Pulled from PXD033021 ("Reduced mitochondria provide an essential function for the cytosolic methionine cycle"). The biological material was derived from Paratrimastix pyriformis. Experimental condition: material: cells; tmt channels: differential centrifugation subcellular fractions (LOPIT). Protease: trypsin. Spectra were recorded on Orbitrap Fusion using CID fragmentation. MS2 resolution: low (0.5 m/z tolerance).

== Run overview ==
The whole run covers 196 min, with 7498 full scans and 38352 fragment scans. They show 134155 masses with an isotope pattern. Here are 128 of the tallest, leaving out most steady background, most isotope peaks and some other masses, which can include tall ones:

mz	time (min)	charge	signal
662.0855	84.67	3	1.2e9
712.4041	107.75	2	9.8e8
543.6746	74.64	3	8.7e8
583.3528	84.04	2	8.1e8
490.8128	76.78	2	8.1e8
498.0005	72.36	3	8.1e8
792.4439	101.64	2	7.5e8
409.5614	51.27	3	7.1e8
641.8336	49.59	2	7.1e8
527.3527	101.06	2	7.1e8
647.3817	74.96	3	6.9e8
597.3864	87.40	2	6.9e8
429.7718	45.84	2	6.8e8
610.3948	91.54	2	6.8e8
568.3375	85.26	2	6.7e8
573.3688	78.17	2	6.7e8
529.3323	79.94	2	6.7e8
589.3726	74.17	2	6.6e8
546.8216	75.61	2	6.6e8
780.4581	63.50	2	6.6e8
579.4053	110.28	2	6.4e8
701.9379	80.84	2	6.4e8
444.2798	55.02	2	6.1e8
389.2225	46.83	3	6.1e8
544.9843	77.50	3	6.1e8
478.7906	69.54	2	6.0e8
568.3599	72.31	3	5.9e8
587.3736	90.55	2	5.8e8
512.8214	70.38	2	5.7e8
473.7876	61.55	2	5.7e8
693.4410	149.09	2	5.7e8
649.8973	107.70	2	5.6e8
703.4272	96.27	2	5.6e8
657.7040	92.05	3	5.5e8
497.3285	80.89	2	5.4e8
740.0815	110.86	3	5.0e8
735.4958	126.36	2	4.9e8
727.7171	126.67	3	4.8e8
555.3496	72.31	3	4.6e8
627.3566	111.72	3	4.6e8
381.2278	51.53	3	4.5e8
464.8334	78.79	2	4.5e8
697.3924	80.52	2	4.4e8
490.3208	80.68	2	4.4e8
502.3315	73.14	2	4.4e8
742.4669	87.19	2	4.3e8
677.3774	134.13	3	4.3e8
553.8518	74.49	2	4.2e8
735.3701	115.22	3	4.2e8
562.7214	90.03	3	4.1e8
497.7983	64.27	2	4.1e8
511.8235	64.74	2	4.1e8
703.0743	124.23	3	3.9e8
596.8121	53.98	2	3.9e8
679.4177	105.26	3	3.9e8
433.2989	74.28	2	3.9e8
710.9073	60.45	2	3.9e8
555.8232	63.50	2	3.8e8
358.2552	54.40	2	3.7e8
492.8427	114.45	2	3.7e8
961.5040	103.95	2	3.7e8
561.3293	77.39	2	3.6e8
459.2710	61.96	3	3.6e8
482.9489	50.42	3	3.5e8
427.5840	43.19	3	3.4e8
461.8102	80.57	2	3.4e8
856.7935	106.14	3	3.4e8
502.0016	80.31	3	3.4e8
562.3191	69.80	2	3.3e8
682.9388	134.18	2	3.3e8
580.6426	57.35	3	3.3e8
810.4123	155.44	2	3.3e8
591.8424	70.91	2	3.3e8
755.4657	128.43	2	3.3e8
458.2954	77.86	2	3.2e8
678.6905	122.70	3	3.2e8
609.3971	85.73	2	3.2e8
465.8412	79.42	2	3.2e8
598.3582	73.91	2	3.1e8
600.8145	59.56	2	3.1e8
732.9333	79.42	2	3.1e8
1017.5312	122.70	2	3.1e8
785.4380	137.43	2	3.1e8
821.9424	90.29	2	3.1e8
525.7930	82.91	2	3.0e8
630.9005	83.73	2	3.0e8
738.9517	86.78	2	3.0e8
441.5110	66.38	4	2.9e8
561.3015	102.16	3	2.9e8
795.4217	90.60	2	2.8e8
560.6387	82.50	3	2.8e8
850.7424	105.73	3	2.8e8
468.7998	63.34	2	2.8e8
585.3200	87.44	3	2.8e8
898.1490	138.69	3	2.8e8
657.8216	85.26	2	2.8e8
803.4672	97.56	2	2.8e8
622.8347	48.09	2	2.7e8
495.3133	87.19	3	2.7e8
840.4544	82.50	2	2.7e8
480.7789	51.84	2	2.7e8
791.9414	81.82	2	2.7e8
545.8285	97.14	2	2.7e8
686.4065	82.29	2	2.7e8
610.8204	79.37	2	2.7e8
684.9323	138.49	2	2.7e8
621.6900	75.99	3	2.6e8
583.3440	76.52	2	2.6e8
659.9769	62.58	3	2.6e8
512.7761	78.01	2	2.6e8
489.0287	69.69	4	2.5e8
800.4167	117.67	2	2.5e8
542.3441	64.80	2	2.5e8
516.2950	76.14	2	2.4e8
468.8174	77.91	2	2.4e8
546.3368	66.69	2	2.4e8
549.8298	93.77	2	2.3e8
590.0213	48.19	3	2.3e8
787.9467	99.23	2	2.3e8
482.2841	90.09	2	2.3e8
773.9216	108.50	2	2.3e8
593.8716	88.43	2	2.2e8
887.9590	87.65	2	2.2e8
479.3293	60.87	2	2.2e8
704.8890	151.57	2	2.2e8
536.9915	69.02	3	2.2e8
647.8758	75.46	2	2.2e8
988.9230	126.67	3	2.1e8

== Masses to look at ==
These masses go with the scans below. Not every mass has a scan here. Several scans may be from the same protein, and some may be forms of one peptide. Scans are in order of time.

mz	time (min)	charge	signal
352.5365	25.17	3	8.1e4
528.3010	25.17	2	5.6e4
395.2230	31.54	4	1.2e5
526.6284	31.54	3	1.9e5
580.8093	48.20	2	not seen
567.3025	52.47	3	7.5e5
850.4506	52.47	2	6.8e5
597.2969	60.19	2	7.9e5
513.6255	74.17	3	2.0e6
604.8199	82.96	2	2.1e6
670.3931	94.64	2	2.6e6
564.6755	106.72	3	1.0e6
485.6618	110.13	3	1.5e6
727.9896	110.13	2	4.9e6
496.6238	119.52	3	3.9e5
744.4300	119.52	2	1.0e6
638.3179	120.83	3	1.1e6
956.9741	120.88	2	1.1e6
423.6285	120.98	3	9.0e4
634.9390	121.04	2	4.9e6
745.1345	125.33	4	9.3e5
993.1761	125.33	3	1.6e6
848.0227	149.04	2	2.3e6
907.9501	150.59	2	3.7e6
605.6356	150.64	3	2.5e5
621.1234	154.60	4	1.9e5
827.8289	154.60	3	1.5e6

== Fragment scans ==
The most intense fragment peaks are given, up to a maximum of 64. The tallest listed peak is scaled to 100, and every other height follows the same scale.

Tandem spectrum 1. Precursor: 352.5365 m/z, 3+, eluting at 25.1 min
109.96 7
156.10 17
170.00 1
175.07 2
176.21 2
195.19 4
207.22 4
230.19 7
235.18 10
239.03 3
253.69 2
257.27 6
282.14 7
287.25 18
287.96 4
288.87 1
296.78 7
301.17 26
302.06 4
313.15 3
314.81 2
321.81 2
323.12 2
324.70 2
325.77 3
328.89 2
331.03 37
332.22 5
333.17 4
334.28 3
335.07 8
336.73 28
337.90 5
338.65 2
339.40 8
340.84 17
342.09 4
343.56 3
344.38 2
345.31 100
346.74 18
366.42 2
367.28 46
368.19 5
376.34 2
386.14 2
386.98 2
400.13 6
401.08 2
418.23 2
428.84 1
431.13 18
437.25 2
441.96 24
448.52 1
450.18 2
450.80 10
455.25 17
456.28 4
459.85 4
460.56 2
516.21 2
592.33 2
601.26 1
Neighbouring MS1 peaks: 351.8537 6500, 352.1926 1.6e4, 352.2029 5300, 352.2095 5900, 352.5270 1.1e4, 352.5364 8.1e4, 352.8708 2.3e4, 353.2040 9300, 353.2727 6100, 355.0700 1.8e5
Labelled peaks: 156.10 -> y1+, 257.27 -> y2+, 455.25 -> y4+, 592.33 -> y5+, 296.78 -> y5++, 345.31 -> y6++, 367.28 -> b1+, 450.80 -> b6++, 441.96 -> b6-H2O++, 339.40 -> a1+, 301.17 -> b3++ or b6+++, 346.74 -> parent-H2O+++, 109.96 -> immonium H, 368.19 -> b1+ 13C, 456.28 -> y4+ 13C
Peptide call: (+229.16)-HPHVVTH - 95%
Protein: Uncharacterized protein (PAPYR_2596, A0ABQ8URQ1)

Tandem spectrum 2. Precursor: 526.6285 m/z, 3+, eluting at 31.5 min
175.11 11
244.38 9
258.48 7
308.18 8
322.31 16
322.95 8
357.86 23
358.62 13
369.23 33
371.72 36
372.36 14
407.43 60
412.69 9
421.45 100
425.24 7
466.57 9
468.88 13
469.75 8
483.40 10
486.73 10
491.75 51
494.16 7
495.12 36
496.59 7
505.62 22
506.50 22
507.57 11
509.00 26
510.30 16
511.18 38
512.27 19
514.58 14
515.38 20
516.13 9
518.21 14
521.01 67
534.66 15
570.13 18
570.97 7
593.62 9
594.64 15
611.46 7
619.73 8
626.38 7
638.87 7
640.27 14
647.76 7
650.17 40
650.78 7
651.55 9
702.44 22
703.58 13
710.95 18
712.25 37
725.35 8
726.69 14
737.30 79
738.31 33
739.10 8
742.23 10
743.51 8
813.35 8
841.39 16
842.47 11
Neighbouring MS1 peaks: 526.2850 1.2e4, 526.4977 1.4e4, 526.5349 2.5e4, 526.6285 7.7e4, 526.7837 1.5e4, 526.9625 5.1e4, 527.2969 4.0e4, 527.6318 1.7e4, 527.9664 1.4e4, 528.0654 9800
Labelled peaks: 175.11 -> y1+, 511.18 -> y4+, 640.27 -> y5+, 737.30 -> y6+, 369.23 -> y6++, 515.38 -> b2+, 322.31 -> b3++, 742.23 -> b4+, 371.72 -> b4++, 841.39 -> b5+, 421.45 -> b5++, 570.13 -> b8++, 702.44 -> b10++, 494.16 -> y4-NH3+, 626.38 -> b3-NH3+, 725.35 -> b4-NH3+, 738.31 -> y6+ 13C, 842.47 -> b5+ 13C
Peptide call: (+229.16)-REQVVPEAHQR - 99%
Protein: RNA-binding protein 42 (PAPYR_1178, A0ABQ8UV97)

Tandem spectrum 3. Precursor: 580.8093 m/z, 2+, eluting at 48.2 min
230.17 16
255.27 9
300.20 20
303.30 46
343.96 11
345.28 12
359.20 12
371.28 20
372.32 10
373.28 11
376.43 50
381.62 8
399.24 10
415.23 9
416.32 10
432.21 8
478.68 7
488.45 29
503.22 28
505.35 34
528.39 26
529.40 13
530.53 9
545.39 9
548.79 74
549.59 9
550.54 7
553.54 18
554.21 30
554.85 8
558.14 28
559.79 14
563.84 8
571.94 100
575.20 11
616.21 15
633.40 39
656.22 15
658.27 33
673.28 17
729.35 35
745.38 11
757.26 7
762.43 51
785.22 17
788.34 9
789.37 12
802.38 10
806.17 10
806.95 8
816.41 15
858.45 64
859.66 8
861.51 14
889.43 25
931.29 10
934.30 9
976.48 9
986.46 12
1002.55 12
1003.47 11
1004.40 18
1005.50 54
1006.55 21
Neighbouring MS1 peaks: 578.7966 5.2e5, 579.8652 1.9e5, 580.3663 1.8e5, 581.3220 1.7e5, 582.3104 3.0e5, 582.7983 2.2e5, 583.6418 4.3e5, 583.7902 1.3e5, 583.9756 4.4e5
Labelled peaks: 303.30 -> y2+, 432.21 -> y3+, 503.22 -> y4+, 745.38 -> y6+, 373.28 -> y6++, 816.41 -> y7+, 345.28 -> b1+, 416.32 -> b2+, 658.27 -> b4+, 729.35 -> b5+, 858.45 -> b6+, 986.46 -> b7+, 571.94 -> parent-H2O++
Peptide call: (+229.16)-DALEAEQR - 99%
Protein: Dynamin-related protein (PAPYR_10702, A0ABQ8U805)

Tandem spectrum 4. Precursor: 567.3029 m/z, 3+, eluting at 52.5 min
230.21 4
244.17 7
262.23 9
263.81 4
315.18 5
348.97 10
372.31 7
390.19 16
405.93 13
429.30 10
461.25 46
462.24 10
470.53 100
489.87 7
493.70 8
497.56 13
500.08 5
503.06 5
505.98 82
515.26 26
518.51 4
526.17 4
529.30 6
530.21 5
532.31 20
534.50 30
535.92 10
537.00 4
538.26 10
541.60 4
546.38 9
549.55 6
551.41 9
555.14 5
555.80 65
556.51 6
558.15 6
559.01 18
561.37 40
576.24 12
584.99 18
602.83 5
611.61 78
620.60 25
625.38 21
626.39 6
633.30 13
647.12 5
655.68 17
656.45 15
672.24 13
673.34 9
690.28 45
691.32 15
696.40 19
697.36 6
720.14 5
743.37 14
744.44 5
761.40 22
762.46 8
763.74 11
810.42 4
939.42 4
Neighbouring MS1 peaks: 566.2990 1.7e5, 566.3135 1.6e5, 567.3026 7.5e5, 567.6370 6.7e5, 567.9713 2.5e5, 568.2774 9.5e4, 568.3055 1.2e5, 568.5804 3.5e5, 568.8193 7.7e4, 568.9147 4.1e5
Labelled peaks: 262.23 -> y2+, 390.19 -> y3+, 461.25 -> y4+, 532.31 -> y5+, 633.30 -> y6+, 690.28 -> y7+, 761.40 -> y8+, 538.26 -> y11++, 429.30 -> b3+, 625.38 -> b5+, 696.40 -> b6+, 810.42 -> b7+, 939.42 -> b8+, 470.53 -> b8++, 505.98 -> b9++, 534.50 -> b10++, 584.99 -> b11++, 620.60 -> b12++, 244.17 -> y2-H2O+, 515.26 -> y5-NH3+, 743.37 -> y8-H2O+, 611.61 -> b12-H2O++, 672.24 -> y14++ or y7-H2O+, 561.37 -> parent-H2O+++, 462.24 -> y4+ 13C, 626.39 -> b5+ 13C, 691.32 -> y7+ 13C, 697.36 -> b6+ 13C, 744.44 -> y8-H2O+ 13C, 762.46 -> y8+ 13C
Peptide call: (+229.16)-AGAPVANEAGTAAQSR - 99%
Protein: Uncharacterized protein (PAPYR_6547, A0ABQ8UF06)

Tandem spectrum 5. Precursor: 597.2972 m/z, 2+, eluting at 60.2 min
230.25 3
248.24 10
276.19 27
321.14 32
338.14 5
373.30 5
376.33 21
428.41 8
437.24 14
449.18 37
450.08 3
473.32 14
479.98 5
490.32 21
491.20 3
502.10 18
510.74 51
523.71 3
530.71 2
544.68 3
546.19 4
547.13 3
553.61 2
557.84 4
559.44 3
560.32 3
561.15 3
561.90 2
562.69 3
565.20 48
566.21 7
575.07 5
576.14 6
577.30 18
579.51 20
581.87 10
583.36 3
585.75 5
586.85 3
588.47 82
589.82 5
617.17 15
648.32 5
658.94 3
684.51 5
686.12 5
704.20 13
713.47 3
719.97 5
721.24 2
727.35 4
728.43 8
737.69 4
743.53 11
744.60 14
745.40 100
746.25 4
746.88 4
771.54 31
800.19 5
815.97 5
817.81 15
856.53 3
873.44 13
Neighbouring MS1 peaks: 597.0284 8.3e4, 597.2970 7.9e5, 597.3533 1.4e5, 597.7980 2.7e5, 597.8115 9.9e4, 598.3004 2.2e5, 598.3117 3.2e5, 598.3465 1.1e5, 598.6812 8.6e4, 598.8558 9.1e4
Labelled peaks: 376.33 -> y1+, 490.32 -> y2+, 577.30 -> y3+, 648.32 -> y4+, 745.40 -> y5+, 873.44 -> y6+, 437.24 -> y6++, 510.74 -> y7++, 321.14 -> b2+, 449.18 -> b3+, 546.19 -> b4+, 617.17 -> b5+, 704.20 -> b6+, 473.32 -> y2-NH3+, 560.32 -> y3-NH3+, 727.35 -> y5-H2O+, 728.43 -> y5-NH3+, 856.53 -> y6-NH3+, 800.19 -> b7-H2O+, 588.47 -> parent-H2O++, 450.08 -> b3+ 13C, 491.20 -> y2+ 13C, 746.25 -> y5+ 13C
Peptide call: (+42.01)-MM(+15.99)QPASNK(+229.16) - 90%; or (+42.01)-M(+15.99)MQPASNK(+229.16) - 10%
Protein: DUF4203 domain-containing protein (PAPYR_6830, A0ABQ8UGZ8)

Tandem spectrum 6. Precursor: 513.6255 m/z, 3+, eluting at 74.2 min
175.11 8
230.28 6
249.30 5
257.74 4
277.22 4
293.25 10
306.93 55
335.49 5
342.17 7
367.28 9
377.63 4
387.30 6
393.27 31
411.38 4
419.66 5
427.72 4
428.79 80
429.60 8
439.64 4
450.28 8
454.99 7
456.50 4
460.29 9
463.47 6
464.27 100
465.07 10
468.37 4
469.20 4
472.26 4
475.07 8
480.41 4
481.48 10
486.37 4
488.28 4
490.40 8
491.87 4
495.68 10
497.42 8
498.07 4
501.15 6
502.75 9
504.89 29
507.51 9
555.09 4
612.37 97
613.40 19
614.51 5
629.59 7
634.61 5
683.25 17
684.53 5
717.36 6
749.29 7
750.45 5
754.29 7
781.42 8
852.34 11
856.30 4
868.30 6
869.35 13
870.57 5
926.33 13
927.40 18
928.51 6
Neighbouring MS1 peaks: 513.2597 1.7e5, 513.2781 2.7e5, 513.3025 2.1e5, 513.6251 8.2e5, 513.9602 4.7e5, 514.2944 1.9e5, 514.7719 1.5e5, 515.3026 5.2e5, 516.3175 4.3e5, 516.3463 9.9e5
Labelled peaks: 175.11 -> y1+, 387.30 -> y3+, 612.37 -> y5+, 683.25 -> y6+, 342.17 -> y6++, 754.29 -> y7+, 377.63 -> y7++, 869.35 -> y8+, 926.33 -> y9+, 367.28 -> b1+, 393.27 -> b5++, 856.30 -> b6+, 428.79 -> b6++, 927.40 -> b7+, 852.34 -> y8-NH3+, 306.93 -> y5++ or b3++, 507.51 -> parent-H2O+++, 928.51 -> b7+ 13C
Peptide call: (+229.16)-HFVGDAAPQLVR - 99%
Protein: Uncharacterized protein (PAPYR_6547, A0ABQ8UF06)

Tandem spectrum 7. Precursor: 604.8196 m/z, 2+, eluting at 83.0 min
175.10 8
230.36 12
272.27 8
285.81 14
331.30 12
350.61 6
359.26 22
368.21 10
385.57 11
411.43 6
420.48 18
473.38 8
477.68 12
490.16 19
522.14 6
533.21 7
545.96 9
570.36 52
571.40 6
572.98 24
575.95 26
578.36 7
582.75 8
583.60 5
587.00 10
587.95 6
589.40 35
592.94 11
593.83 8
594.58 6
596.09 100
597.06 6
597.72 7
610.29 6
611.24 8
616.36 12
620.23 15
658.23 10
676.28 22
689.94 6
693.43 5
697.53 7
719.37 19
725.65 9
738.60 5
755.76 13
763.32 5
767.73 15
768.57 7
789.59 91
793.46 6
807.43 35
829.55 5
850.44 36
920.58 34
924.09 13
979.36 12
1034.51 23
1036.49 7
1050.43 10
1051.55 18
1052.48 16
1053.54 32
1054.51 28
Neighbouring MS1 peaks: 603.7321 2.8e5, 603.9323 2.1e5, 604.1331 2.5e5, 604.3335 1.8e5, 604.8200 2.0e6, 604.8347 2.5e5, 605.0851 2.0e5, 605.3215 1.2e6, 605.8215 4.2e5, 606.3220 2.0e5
Labelled peaks: 175.10 -> y1+, 533.21 -> y4+, 620.23 -> y5+, 719.37 -> y6+, 850.44 -> y7+, 359.26 -> b1+, 490.16 -> b2+, 589.40 -> b3+, 676.28 -> b4+, 807.43 -> b5+, 920.58 -> b6+, 1034.51 -> b7+, 658.23 -> b4-H2O+, 331.30 -> a1+, 596.09 -> parent-H2O++
Peptide call: (+229.16)-EMVSMLNR - 99%
Protein: Dynamin-related protein (PAPYR_10702, A0ABQ8U805)

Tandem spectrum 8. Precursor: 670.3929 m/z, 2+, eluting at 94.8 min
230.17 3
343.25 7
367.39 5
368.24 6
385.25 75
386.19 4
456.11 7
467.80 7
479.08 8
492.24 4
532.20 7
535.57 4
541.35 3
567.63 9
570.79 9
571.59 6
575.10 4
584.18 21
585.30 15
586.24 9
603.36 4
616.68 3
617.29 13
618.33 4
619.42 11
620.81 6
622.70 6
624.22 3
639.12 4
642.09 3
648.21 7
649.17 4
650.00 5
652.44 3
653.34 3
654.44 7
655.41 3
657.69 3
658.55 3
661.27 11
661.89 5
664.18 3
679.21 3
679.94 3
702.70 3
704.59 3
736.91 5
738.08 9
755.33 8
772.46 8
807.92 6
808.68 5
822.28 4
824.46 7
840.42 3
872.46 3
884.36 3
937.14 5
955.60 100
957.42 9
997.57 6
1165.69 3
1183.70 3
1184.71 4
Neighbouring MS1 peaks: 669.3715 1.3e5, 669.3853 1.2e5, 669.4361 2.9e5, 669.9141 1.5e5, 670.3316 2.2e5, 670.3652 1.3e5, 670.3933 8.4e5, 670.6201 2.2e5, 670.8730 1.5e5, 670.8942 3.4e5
Labelled peaks: 385.25 -> y3+, 755.33 -> y7+, 884.36 -> y8+, 997.57 -> y9+, 343.25 -> b1+, 585.30 -> b3+, 840.42 -> b6+, 955.60 -> b7+, 1165.69 -> b9+, 368.24 -> y3-NH3+, 654.44 -> b4-H2O+, 661.27 -> parent-H2O++, 386.19 -> y3+ 13C, 655.41 -> b4-H2O+ 13C
Peptide call: (+229.16)-LIESPADPIR - 95%
Protein: Uncharacterized protein (PAPYR_6547, A0ABQ8UF06)

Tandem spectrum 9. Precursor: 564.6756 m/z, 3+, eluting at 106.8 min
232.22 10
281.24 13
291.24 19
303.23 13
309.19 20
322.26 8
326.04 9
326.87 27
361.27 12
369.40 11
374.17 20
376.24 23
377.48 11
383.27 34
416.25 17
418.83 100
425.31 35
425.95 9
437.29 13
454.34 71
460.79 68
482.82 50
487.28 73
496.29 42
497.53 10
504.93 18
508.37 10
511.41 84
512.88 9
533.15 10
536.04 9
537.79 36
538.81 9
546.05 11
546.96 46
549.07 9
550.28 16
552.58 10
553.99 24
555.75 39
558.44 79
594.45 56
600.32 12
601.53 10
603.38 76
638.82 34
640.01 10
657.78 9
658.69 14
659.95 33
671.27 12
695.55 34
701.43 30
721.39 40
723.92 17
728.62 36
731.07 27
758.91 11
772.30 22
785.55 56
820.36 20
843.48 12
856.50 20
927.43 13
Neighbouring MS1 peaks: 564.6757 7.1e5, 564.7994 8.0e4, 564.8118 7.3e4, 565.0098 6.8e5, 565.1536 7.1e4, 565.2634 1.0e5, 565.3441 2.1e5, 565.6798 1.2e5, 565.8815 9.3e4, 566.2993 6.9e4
Labelled peaks: 232.22 -> y2+, 303.23 -> y3+, 416.25 -> y4+, 487.28 -> y5+, 558.44 -> y6+, 728.62 -> y8+, 785.55 -> y9+, 856.50 -> y10+, 927.43 -> y11+, 291.24 -> b3++, 326.87 -> b4++, 383.27 -> b5++, 418.83 -> b6++, 454.34 -> b7++, 482.82 -> b8++, 511.41 -> b9++, 603.38 -> b11++, 638.82 -> b12++, 695.55 -> b13++, 731.07 -> b14++
Peptide call: (+229.16)-TLHALAAGGLAALAGR - 99%
Protein: Uncharacterized protein (PAPYR_6547, A0ABQ8UF06)

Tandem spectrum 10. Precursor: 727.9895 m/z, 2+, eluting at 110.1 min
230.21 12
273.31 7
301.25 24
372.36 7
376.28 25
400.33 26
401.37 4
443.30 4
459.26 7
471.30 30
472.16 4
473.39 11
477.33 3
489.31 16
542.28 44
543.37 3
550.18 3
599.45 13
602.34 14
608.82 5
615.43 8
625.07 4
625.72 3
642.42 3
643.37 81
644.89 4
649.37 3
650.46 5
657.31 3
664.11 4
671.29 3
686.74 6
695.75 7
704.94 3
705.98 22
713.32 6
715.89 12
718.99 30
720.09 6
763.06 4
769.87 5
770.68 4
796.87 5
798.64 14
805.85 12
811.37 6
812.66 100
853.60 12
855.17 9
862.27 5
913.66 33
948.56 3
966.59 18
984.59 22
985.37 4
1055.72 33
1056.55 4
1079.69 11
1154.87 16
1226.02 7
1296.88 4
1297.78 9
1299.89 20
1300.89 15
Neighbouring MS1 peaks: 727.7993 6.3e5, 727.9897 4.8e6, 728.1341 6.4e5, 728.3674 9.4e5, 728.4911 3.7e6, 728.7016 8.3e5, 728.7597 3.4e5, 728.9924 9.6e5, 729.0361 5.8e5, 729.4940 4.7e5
Labelled peaks: 376.28 -> y1+, 489.31 -> y2+, 602.34 -> y3+, 812.66 -> y5+, 913.66 -> y6+, 984.59 -> y7+, 1055.72 -> y8+, 1154.87 -> y9+, 301.25 -> b1+, 400.33 -> b2+, 471.30 -> b3+, 542.28 -> b4+, 643.37 -> b5+, 853.60 -> b7+, 966.59 -> b8+, 1079.69 -> b9+, 948.56 -> b8-H2O+, 273.31 -> a1+, 372.36 -> a2+, 443.30 -> a3+, 615.43 -> a5+, 718.99 -> parent-H2O++, 401.37 -> b2+ 13C, 472.16 -> b3+ 13C, 543.37 -> b4+ 13C, 1056.55 -> y8+ 13C
Peptide call: (+229.16)-AVAATPILLK(+229.16) - 99%
Protein: Dynamin-related protein (PAPYR_10702, A0ABQ8U805)

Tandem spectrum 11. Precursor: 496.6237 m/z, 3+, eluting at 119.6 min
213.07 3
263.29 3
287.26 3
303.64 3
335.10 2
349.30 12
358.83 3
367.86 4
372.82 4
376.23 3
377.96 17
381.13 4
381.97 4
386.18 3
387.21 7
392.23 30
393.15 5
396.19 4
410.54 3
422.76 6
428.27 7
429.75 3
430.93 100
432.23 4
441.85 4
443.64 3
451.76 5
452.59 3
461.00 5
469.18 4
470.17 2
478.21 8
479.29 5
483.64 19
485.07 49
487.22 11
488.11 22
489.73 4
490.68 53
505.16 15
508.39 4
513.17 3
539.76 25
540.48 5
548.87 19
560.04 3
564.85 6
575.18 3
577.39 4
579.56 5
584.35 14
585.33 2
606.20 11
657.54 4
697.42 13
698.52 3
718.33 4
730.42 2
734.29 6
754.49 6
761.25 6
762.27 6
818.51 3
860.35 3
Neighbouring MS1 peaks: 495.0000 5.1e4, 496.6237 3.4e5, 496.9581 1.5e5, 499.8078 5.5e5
Labelled peaks: 335.10 -> y2+, 392.23 -> y3+, 505.16 -> y4+, 606.20 -> y5+, 734.29 -> y6+, 396.19 -> y7++, 584.35 -> b4+, 697.42 -> b5+, 349.30 -> b5++, 754.49 -> b6+, 377.96 -> b6++, 548.87 -> b9++, 487.22 -> y4-H2O+, 539.76 -> b9-H2O++, 488.11 -> y9++ or y4-NH3+, 490.68 -> parent-H2O+++, 393.15 -> y3+ 13C, 585.33 -> b4+ 13C, 698.52 -> b5+ 13C
Peptide call: (+229.16)-VLAALGQTLGC(+57.02)R - 99%
Protein: Uncharacterized protein (PAPYR_6547, A0ABQ8UF06)

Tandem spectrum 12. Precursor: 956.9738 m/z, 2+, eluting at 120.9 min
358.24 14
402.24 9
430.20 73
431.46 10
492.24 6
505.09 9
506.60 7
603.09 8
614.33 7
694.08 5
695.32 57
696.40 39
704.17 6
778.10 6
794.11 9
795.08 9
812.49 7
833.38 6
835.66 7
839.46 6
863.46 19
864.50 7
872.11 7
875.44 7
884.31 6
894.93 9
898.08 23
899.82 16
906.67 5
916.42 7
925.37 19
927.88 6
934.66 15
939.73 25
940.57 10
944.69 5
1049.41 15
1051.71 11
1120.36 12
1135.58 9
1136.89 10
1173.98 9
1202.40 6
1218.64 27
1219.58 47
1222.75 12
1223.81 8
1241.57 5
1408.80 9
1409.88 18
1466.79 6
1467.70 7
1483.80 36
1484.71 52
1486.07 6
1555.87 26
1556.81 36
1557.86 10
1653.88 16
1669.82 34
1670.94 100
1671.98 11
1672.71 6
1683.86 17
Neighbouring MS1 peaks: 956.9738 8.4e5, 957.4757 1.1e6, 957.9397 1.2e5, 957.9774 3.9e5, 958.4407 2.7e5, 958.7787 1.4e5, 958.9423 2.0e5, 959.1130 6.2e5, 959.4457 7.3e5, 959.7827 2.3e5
Labelled peaks: 358.24 -> y3+, 505.09 -> y4+, 1218.64 -> y11+, 1483.80 -> y14+, 430.20 -> b2+, 695.32 -> b5+, 863.46 -> b7+, 934.66 -> b8+, 1135.58 -> b10+, 1222.75 -> b11+, 1408.80 -> b12+, 1555.87 -> b13+, 1669.82 -> b14+, 1466.79 -> y14-NH3+, 916.42 -> b8-H2O+, 402.24 -> a2+, 835.66 -> a7+, 906.67 -> a8+, 864.50 -> b7+ 13C, 1223.81 -> b11+ 13C
Peptide call: (+229.16)-AEPPAPAANSSWFNPQ - 99%
Protein: DUF4203 domain-containing protein (PAPYR_6830, A0ABQ8UGZ8)

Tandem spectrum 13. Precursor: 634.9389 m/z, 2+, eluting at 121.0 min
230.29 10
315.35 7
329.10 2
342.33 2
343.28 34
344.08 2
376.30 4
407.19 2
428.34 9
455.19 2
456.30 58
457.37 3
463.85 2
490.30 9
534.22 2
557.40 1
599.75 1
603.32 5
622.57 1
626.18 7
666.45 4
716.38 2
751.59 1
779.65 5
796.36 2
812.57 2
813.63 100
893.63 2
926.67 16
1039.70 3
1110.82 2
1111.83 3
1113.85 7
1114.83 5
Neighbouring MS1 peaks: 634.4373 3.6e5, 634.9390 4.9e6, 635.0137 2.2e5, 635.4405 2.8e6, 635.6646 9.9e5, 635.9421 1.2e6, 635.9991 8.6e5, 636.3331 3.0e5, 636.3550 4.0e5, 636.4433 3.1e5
Labelled peaks: 376.30 -> y1+, 490.30 -> y2+, 603.32 -> y3+, 813.63 -> y5+, 926.67 -> y6+, 343.28 -> b1+, 456.30 -> b2+, 666.45 -> b4+, 779.65 -> b5+, 893.63 -> b6+, 315.35 -> a1+, 428.34 -> a2+, 626.18 -> parent-H2O++, 457.37 -> b2+ 13C
Peptide call: (+229.16)-LIPLINK(+229.16) - 98%
Protein: Dynamin-related protein (PAPYR_10702, A0ABQ8U805)

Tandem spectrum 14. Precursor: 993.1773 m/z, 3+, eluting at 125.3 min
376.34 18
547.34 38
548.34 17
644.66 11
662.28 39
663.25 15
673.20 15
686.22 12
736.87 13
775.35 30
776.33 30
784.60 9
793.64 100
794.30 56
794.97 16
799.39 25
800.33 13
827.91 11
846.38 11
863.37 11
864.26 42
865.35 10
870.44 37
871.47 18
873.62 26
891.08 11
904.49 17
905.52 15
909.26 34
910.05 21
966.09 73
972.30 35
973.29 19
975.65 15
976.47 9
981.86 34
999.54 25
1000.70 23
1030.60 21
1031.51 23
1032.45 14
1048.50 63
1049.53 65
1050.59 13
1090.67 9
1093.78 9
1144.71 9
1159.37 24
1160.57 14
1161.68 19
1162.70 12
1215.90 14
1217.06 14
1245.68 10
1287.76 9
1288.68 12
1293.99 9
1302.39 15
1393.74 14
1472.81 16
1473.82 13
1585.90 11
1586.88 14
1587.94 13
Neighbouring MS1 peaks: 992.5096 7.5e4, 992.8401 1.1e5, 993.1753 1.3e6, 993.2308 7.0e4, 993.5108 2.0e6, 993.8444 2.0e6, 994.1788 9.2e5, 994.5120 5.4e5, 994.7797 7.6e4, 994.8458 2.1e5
Labelled peaks: 376.34 -> y1+, 547.34 -> y3+, 662.28 -> y4+, 775.35 -> y5+, 904.49 -> y6+, 1048.50 -> y8+, 1161.68 -> y9+, 846.38 -> y14++, 686.22 -> b4+, 799.39 -> b5+, 870.44 -> b6+, 999.54 -> b7+, 1472.81 -> b11+, 736.87 -> b11++, 1585.90 -> b12+, 793.64 -> b12++, 873.62 -> b13++, 909.26 -> b14++, 1215.90 -> b20++, 1031.51 -> y8-NH3+, 864.26 -> b13-H2O++, 548.34 -> y3+ 13C, 663.25 -> y4+ 13C, 800.33 -> b5+ 13C, 871.47 -> b6+ 13C, 1032.45 -> y8-NH3+ 13C, 1162.70 -> y9+ 13C, 1473.82 -> b11+ 13C
Peptide call: (+229.16)-VQTQLAEC(+57.02)QGQLC(+57.02)ALGSELDGNK(+229.16) - 99%
Protein: Dynamin-related protein (PAPYR_10702, A0ABQ8U805)

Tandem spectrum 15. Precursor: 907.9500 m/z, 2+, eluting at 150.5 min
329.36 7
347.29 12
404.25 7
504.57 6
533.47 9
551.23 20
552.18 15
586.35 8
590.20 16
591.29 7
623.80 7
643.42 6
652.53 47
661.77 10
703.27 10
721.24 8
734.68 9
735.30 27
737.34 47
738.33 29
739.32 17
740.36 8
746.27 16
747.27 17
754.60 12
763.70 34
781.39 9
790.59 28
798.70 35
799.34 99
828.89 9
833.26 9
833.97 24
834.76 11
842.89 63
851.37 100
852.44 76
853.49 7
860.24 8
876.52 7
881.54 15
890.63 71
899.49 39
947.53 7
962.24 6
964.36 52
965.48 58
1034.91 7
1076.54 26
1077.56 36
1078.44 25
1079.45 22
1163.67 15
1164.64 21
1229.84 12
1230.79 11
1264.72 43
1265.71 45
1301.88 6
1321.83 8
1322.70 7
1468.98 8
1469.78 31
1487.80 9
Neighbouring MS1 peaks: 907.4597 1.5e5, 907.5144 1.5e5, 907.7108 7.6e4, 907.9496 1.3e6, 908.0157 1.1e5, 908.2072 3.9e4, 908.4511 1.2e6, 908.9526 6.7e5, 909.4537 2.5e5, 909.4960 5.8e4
Labelled peaks: 347.29 -> y4+, 551.23 -> y6+, 739.32 -> y8+, 964.36 -> y10+, 1078.44 -> y11+, 404.25 -> b2+, 590.20 -> b3+, 737.34 -> b4+, 851.37 -> b5+, 1076.54 -> b7+, 1163.67 -> b8+, 1264.72 -> b9+, 721.24 -> y8-H2O+, 947.53 -> y10-NH3+, 833.26 -> b5-H2O+, 591.29 -> b3+ 13C, 738.33 -> b4+ 13C, 740.36 -> y8+ 13C
Peptide call: (+229.16)-SSWFNPQSTGFGASL - 99%
Protein: DUF4203 domain-containing protein (PAPYR_6830, A0ABQ8UGZ8)

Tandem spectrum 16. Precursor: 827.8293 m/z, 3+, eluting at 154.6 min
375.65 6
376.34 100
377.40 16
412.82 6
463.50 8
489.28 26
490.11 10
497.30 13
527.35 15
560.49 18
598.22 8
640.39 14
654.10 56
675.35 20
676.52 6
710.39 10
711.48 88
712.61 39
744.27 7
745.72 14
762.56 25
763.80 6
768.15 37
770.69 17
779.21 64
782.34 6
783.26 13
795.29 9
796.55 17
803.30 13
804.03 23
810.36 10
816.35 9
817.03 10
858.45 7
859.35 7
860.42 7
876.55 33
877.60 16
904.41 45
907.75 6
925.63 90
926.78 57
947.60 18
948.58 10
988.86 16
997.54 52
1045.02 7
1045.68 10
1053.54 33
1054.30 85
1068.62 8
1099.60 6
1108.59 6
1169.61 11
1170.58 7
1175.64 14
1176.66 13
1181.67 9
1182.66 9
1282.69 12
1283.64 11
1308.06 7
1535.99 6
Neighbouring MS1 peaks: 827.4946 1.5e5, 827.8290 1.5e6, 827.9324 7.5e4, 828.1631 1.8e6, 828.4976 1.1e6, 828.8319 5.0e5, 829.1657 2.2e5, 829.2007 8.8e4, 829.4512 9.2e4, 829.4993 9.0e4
Labelled peaks: 376.34 -> y1+, 489.28 -> y2+, 560.49 -> y3+, 675.35 -> y4+, 762.56 -> y5+, 876.55 -> y6+, 947.60 -> y7+, 1175.64 -> y9+, 779.21 -> y13++, 527.35 -> b3+, 640.39 -> b4+, 412.82 -> b6++, 925.63 -> b7+, 463.50 -> b7++, 654.10 -> b11++, 768.15 -> b13++, 860.42 -> b15++, 904.41 -> b16++, 997.54 -> b18++, 1053.54 -> b19++, 858.45 -> y6-H2O+, 907.75 -> b7-H2O+, 711.48 -> b5+ or b12++, 377.40 -> y1+ 13C, 490.11 -> y2+ 13C, 676.52 -> y4+ 13C, 877.60 -> y6+ 13C, 926.78 -> b7+ 13C, 948.58 -> y7+ 13C, 1176.66 -> y9+ 13C
Peptide call: (+229.16)-ALILAITPGNIDLANSDAIK(+229.16) - 99%
Protein: Dynamin-related protein (PAPYR_10702, A0ABQ8U805)

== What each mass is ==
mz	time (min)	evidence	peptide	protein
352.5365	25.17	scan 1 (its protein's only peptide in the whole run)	(+229.16)-HPHVVTH	Uncharacterized protein (A0ABQ8URQ1) (rests on one peptide)
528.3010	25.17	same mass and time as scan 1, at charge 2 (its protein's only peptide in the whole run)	(+229.16)-HPHVVTH	Uncharacterized protein (A0ABQ8URQ1) (rests on one peptide)
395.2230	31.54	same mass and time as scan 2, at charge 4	(+229.16)-REQVVPEAHQR	RNA-binding protein 42 (A0ABQ8UV97)
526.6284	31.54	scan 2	(+229.16)-REQVVPEAHQR	RNA-binding protein 42 (A0ABQ8UV97)
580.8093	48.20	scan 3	(+229.16)-DALEAEQR	Dynamin-related protein (A0ABQ8U805)
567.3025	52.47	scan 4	(+229.16)-AGAPVANEAGTAAQSR	Uncharacterized protein (A0ABQ8UF06)
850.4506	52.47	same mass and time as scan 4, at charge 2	(+229.16)-AGAPVANEAGTAAQSR	Uncharacterized protein (A0ABQ8UF06)
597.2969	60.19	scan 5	(+42.01)-MM(+15.99)QPASNK(+229.16) (site uncertain)	DUF4203 domain-containing protein (A0ABQ8UGZ8)
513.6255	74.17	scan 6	(+229.16)-HFVGDAAPQLVR	Uncharacterized protein (A0ABQ8UF06)
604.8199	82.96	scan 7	(+229.16)-EMVSMLNR	Dynamin-related protein (A0ABQ8U805)
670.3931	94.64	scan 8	(+229.16)-LIESPADPIR	Uncharacterized protein (A0ABQ8UF06)
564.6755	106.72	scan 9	(+229.16)-TLHALAAGGLAALAGR	Uncharacterized protein (A0ABQ8UF06)
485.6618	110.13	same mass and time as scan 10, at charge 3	(+229.16)-AVAATPILLK(+229.16)	Dynamin-related protein (A0ABQ8U805)
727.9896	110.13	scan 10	(+229.16)-AVAATPILLK(+229.16)	Dynamin-related protein (A0ABQ8U805)
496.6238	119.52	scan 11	(+229.16)-VLAALGQTLGC(+57.02)R	Uncharacterized protein (A0ABQ8UF06)
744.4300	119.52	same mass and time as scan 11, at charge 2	(+229.16)-VLAALGQTLGC(+57.02)R	Uncharacterized protein (A0ABQ8UF06)
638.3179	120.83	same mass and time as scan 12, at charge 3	(+229.16)-AEPPAPAANSSWFNPQ	DUF4203 domain-containing protein (A0ABQ8UGZ8)
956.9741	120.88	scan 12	(+229.16)-AEPPAPAANSSWFNPQ	DUF4203 domain-containing protein (A0ABQ8UGZ8)
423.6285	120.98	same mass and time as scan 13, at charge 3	(+229.16)-LIPLINK(+229.16)	Dynamin-related protein (A0ABQ8U805)
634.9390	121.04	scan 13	(+229.16)-LIPLINK(+229.16)	Dynamin-related protein (A0ABQ8U805)
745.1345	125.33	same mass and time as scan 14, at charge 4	(+229.16)-VQTQLAEC(+57.02)QGQLC(+57.02)ALGSELDGNK(+229.16)	Dynamin-related protein (A0ABQ8U805)
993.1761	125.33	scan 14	(+229.16)-VQTQLAEC(+57.02)QGQLC(+57.02)ALGSELDGNK(+229.16)	Dynamin-related protein (A0ABQ8U805)
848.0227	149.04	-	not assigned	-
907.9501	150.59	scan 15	(+229.16)-SSWFNPQSTGFGASL	DUF4203 domain-containing protein (A0ABQ8UGZ8)
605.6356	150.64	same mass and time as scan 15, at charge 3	(+229.16)-SSWFNPQSTGFGASL	DUF4203 domain-containing protein (A0ABQ8UGZ8)
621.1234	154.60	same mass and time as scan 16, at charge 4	(+229.16)-ALILAITPGNIDLANSDAIK(+229.16)	Dynamin-related protein (A0ABQ8U805)
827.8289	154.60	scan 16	(+229.16)-ALILAITPGNIDLANSDAIK(+229.16)	Dynamin-related protein (A0ABQ8U805)

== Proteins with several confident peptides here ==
- Scans 3, 7, 10, 13, 14 and 16: 6 peptides of Dynamin-related protein (PAPYR_10702, A0ABQ8U805). These scans cover residues 6-12, 117-126, 172-191, 286-293, 336-358 and 727-734 of its 805 residues.
- Scans 4, 6, 8, 9 and 11: 5 peptides of Uncharacterized protein (PAPYR_6547, A0ABQ8UF06). These scans cover residues 248-259, 671-680, 768-783, 1047-1062 and 1112-1123 of its 1168 residues.
- Scans 5, 12 and 15: 3 peptides of DUF4203 domain-containing protein (PAPYR_6830, A0ABQ8UGZ8). These scans cover residues 1-8 and 266-289 of its 289 residues.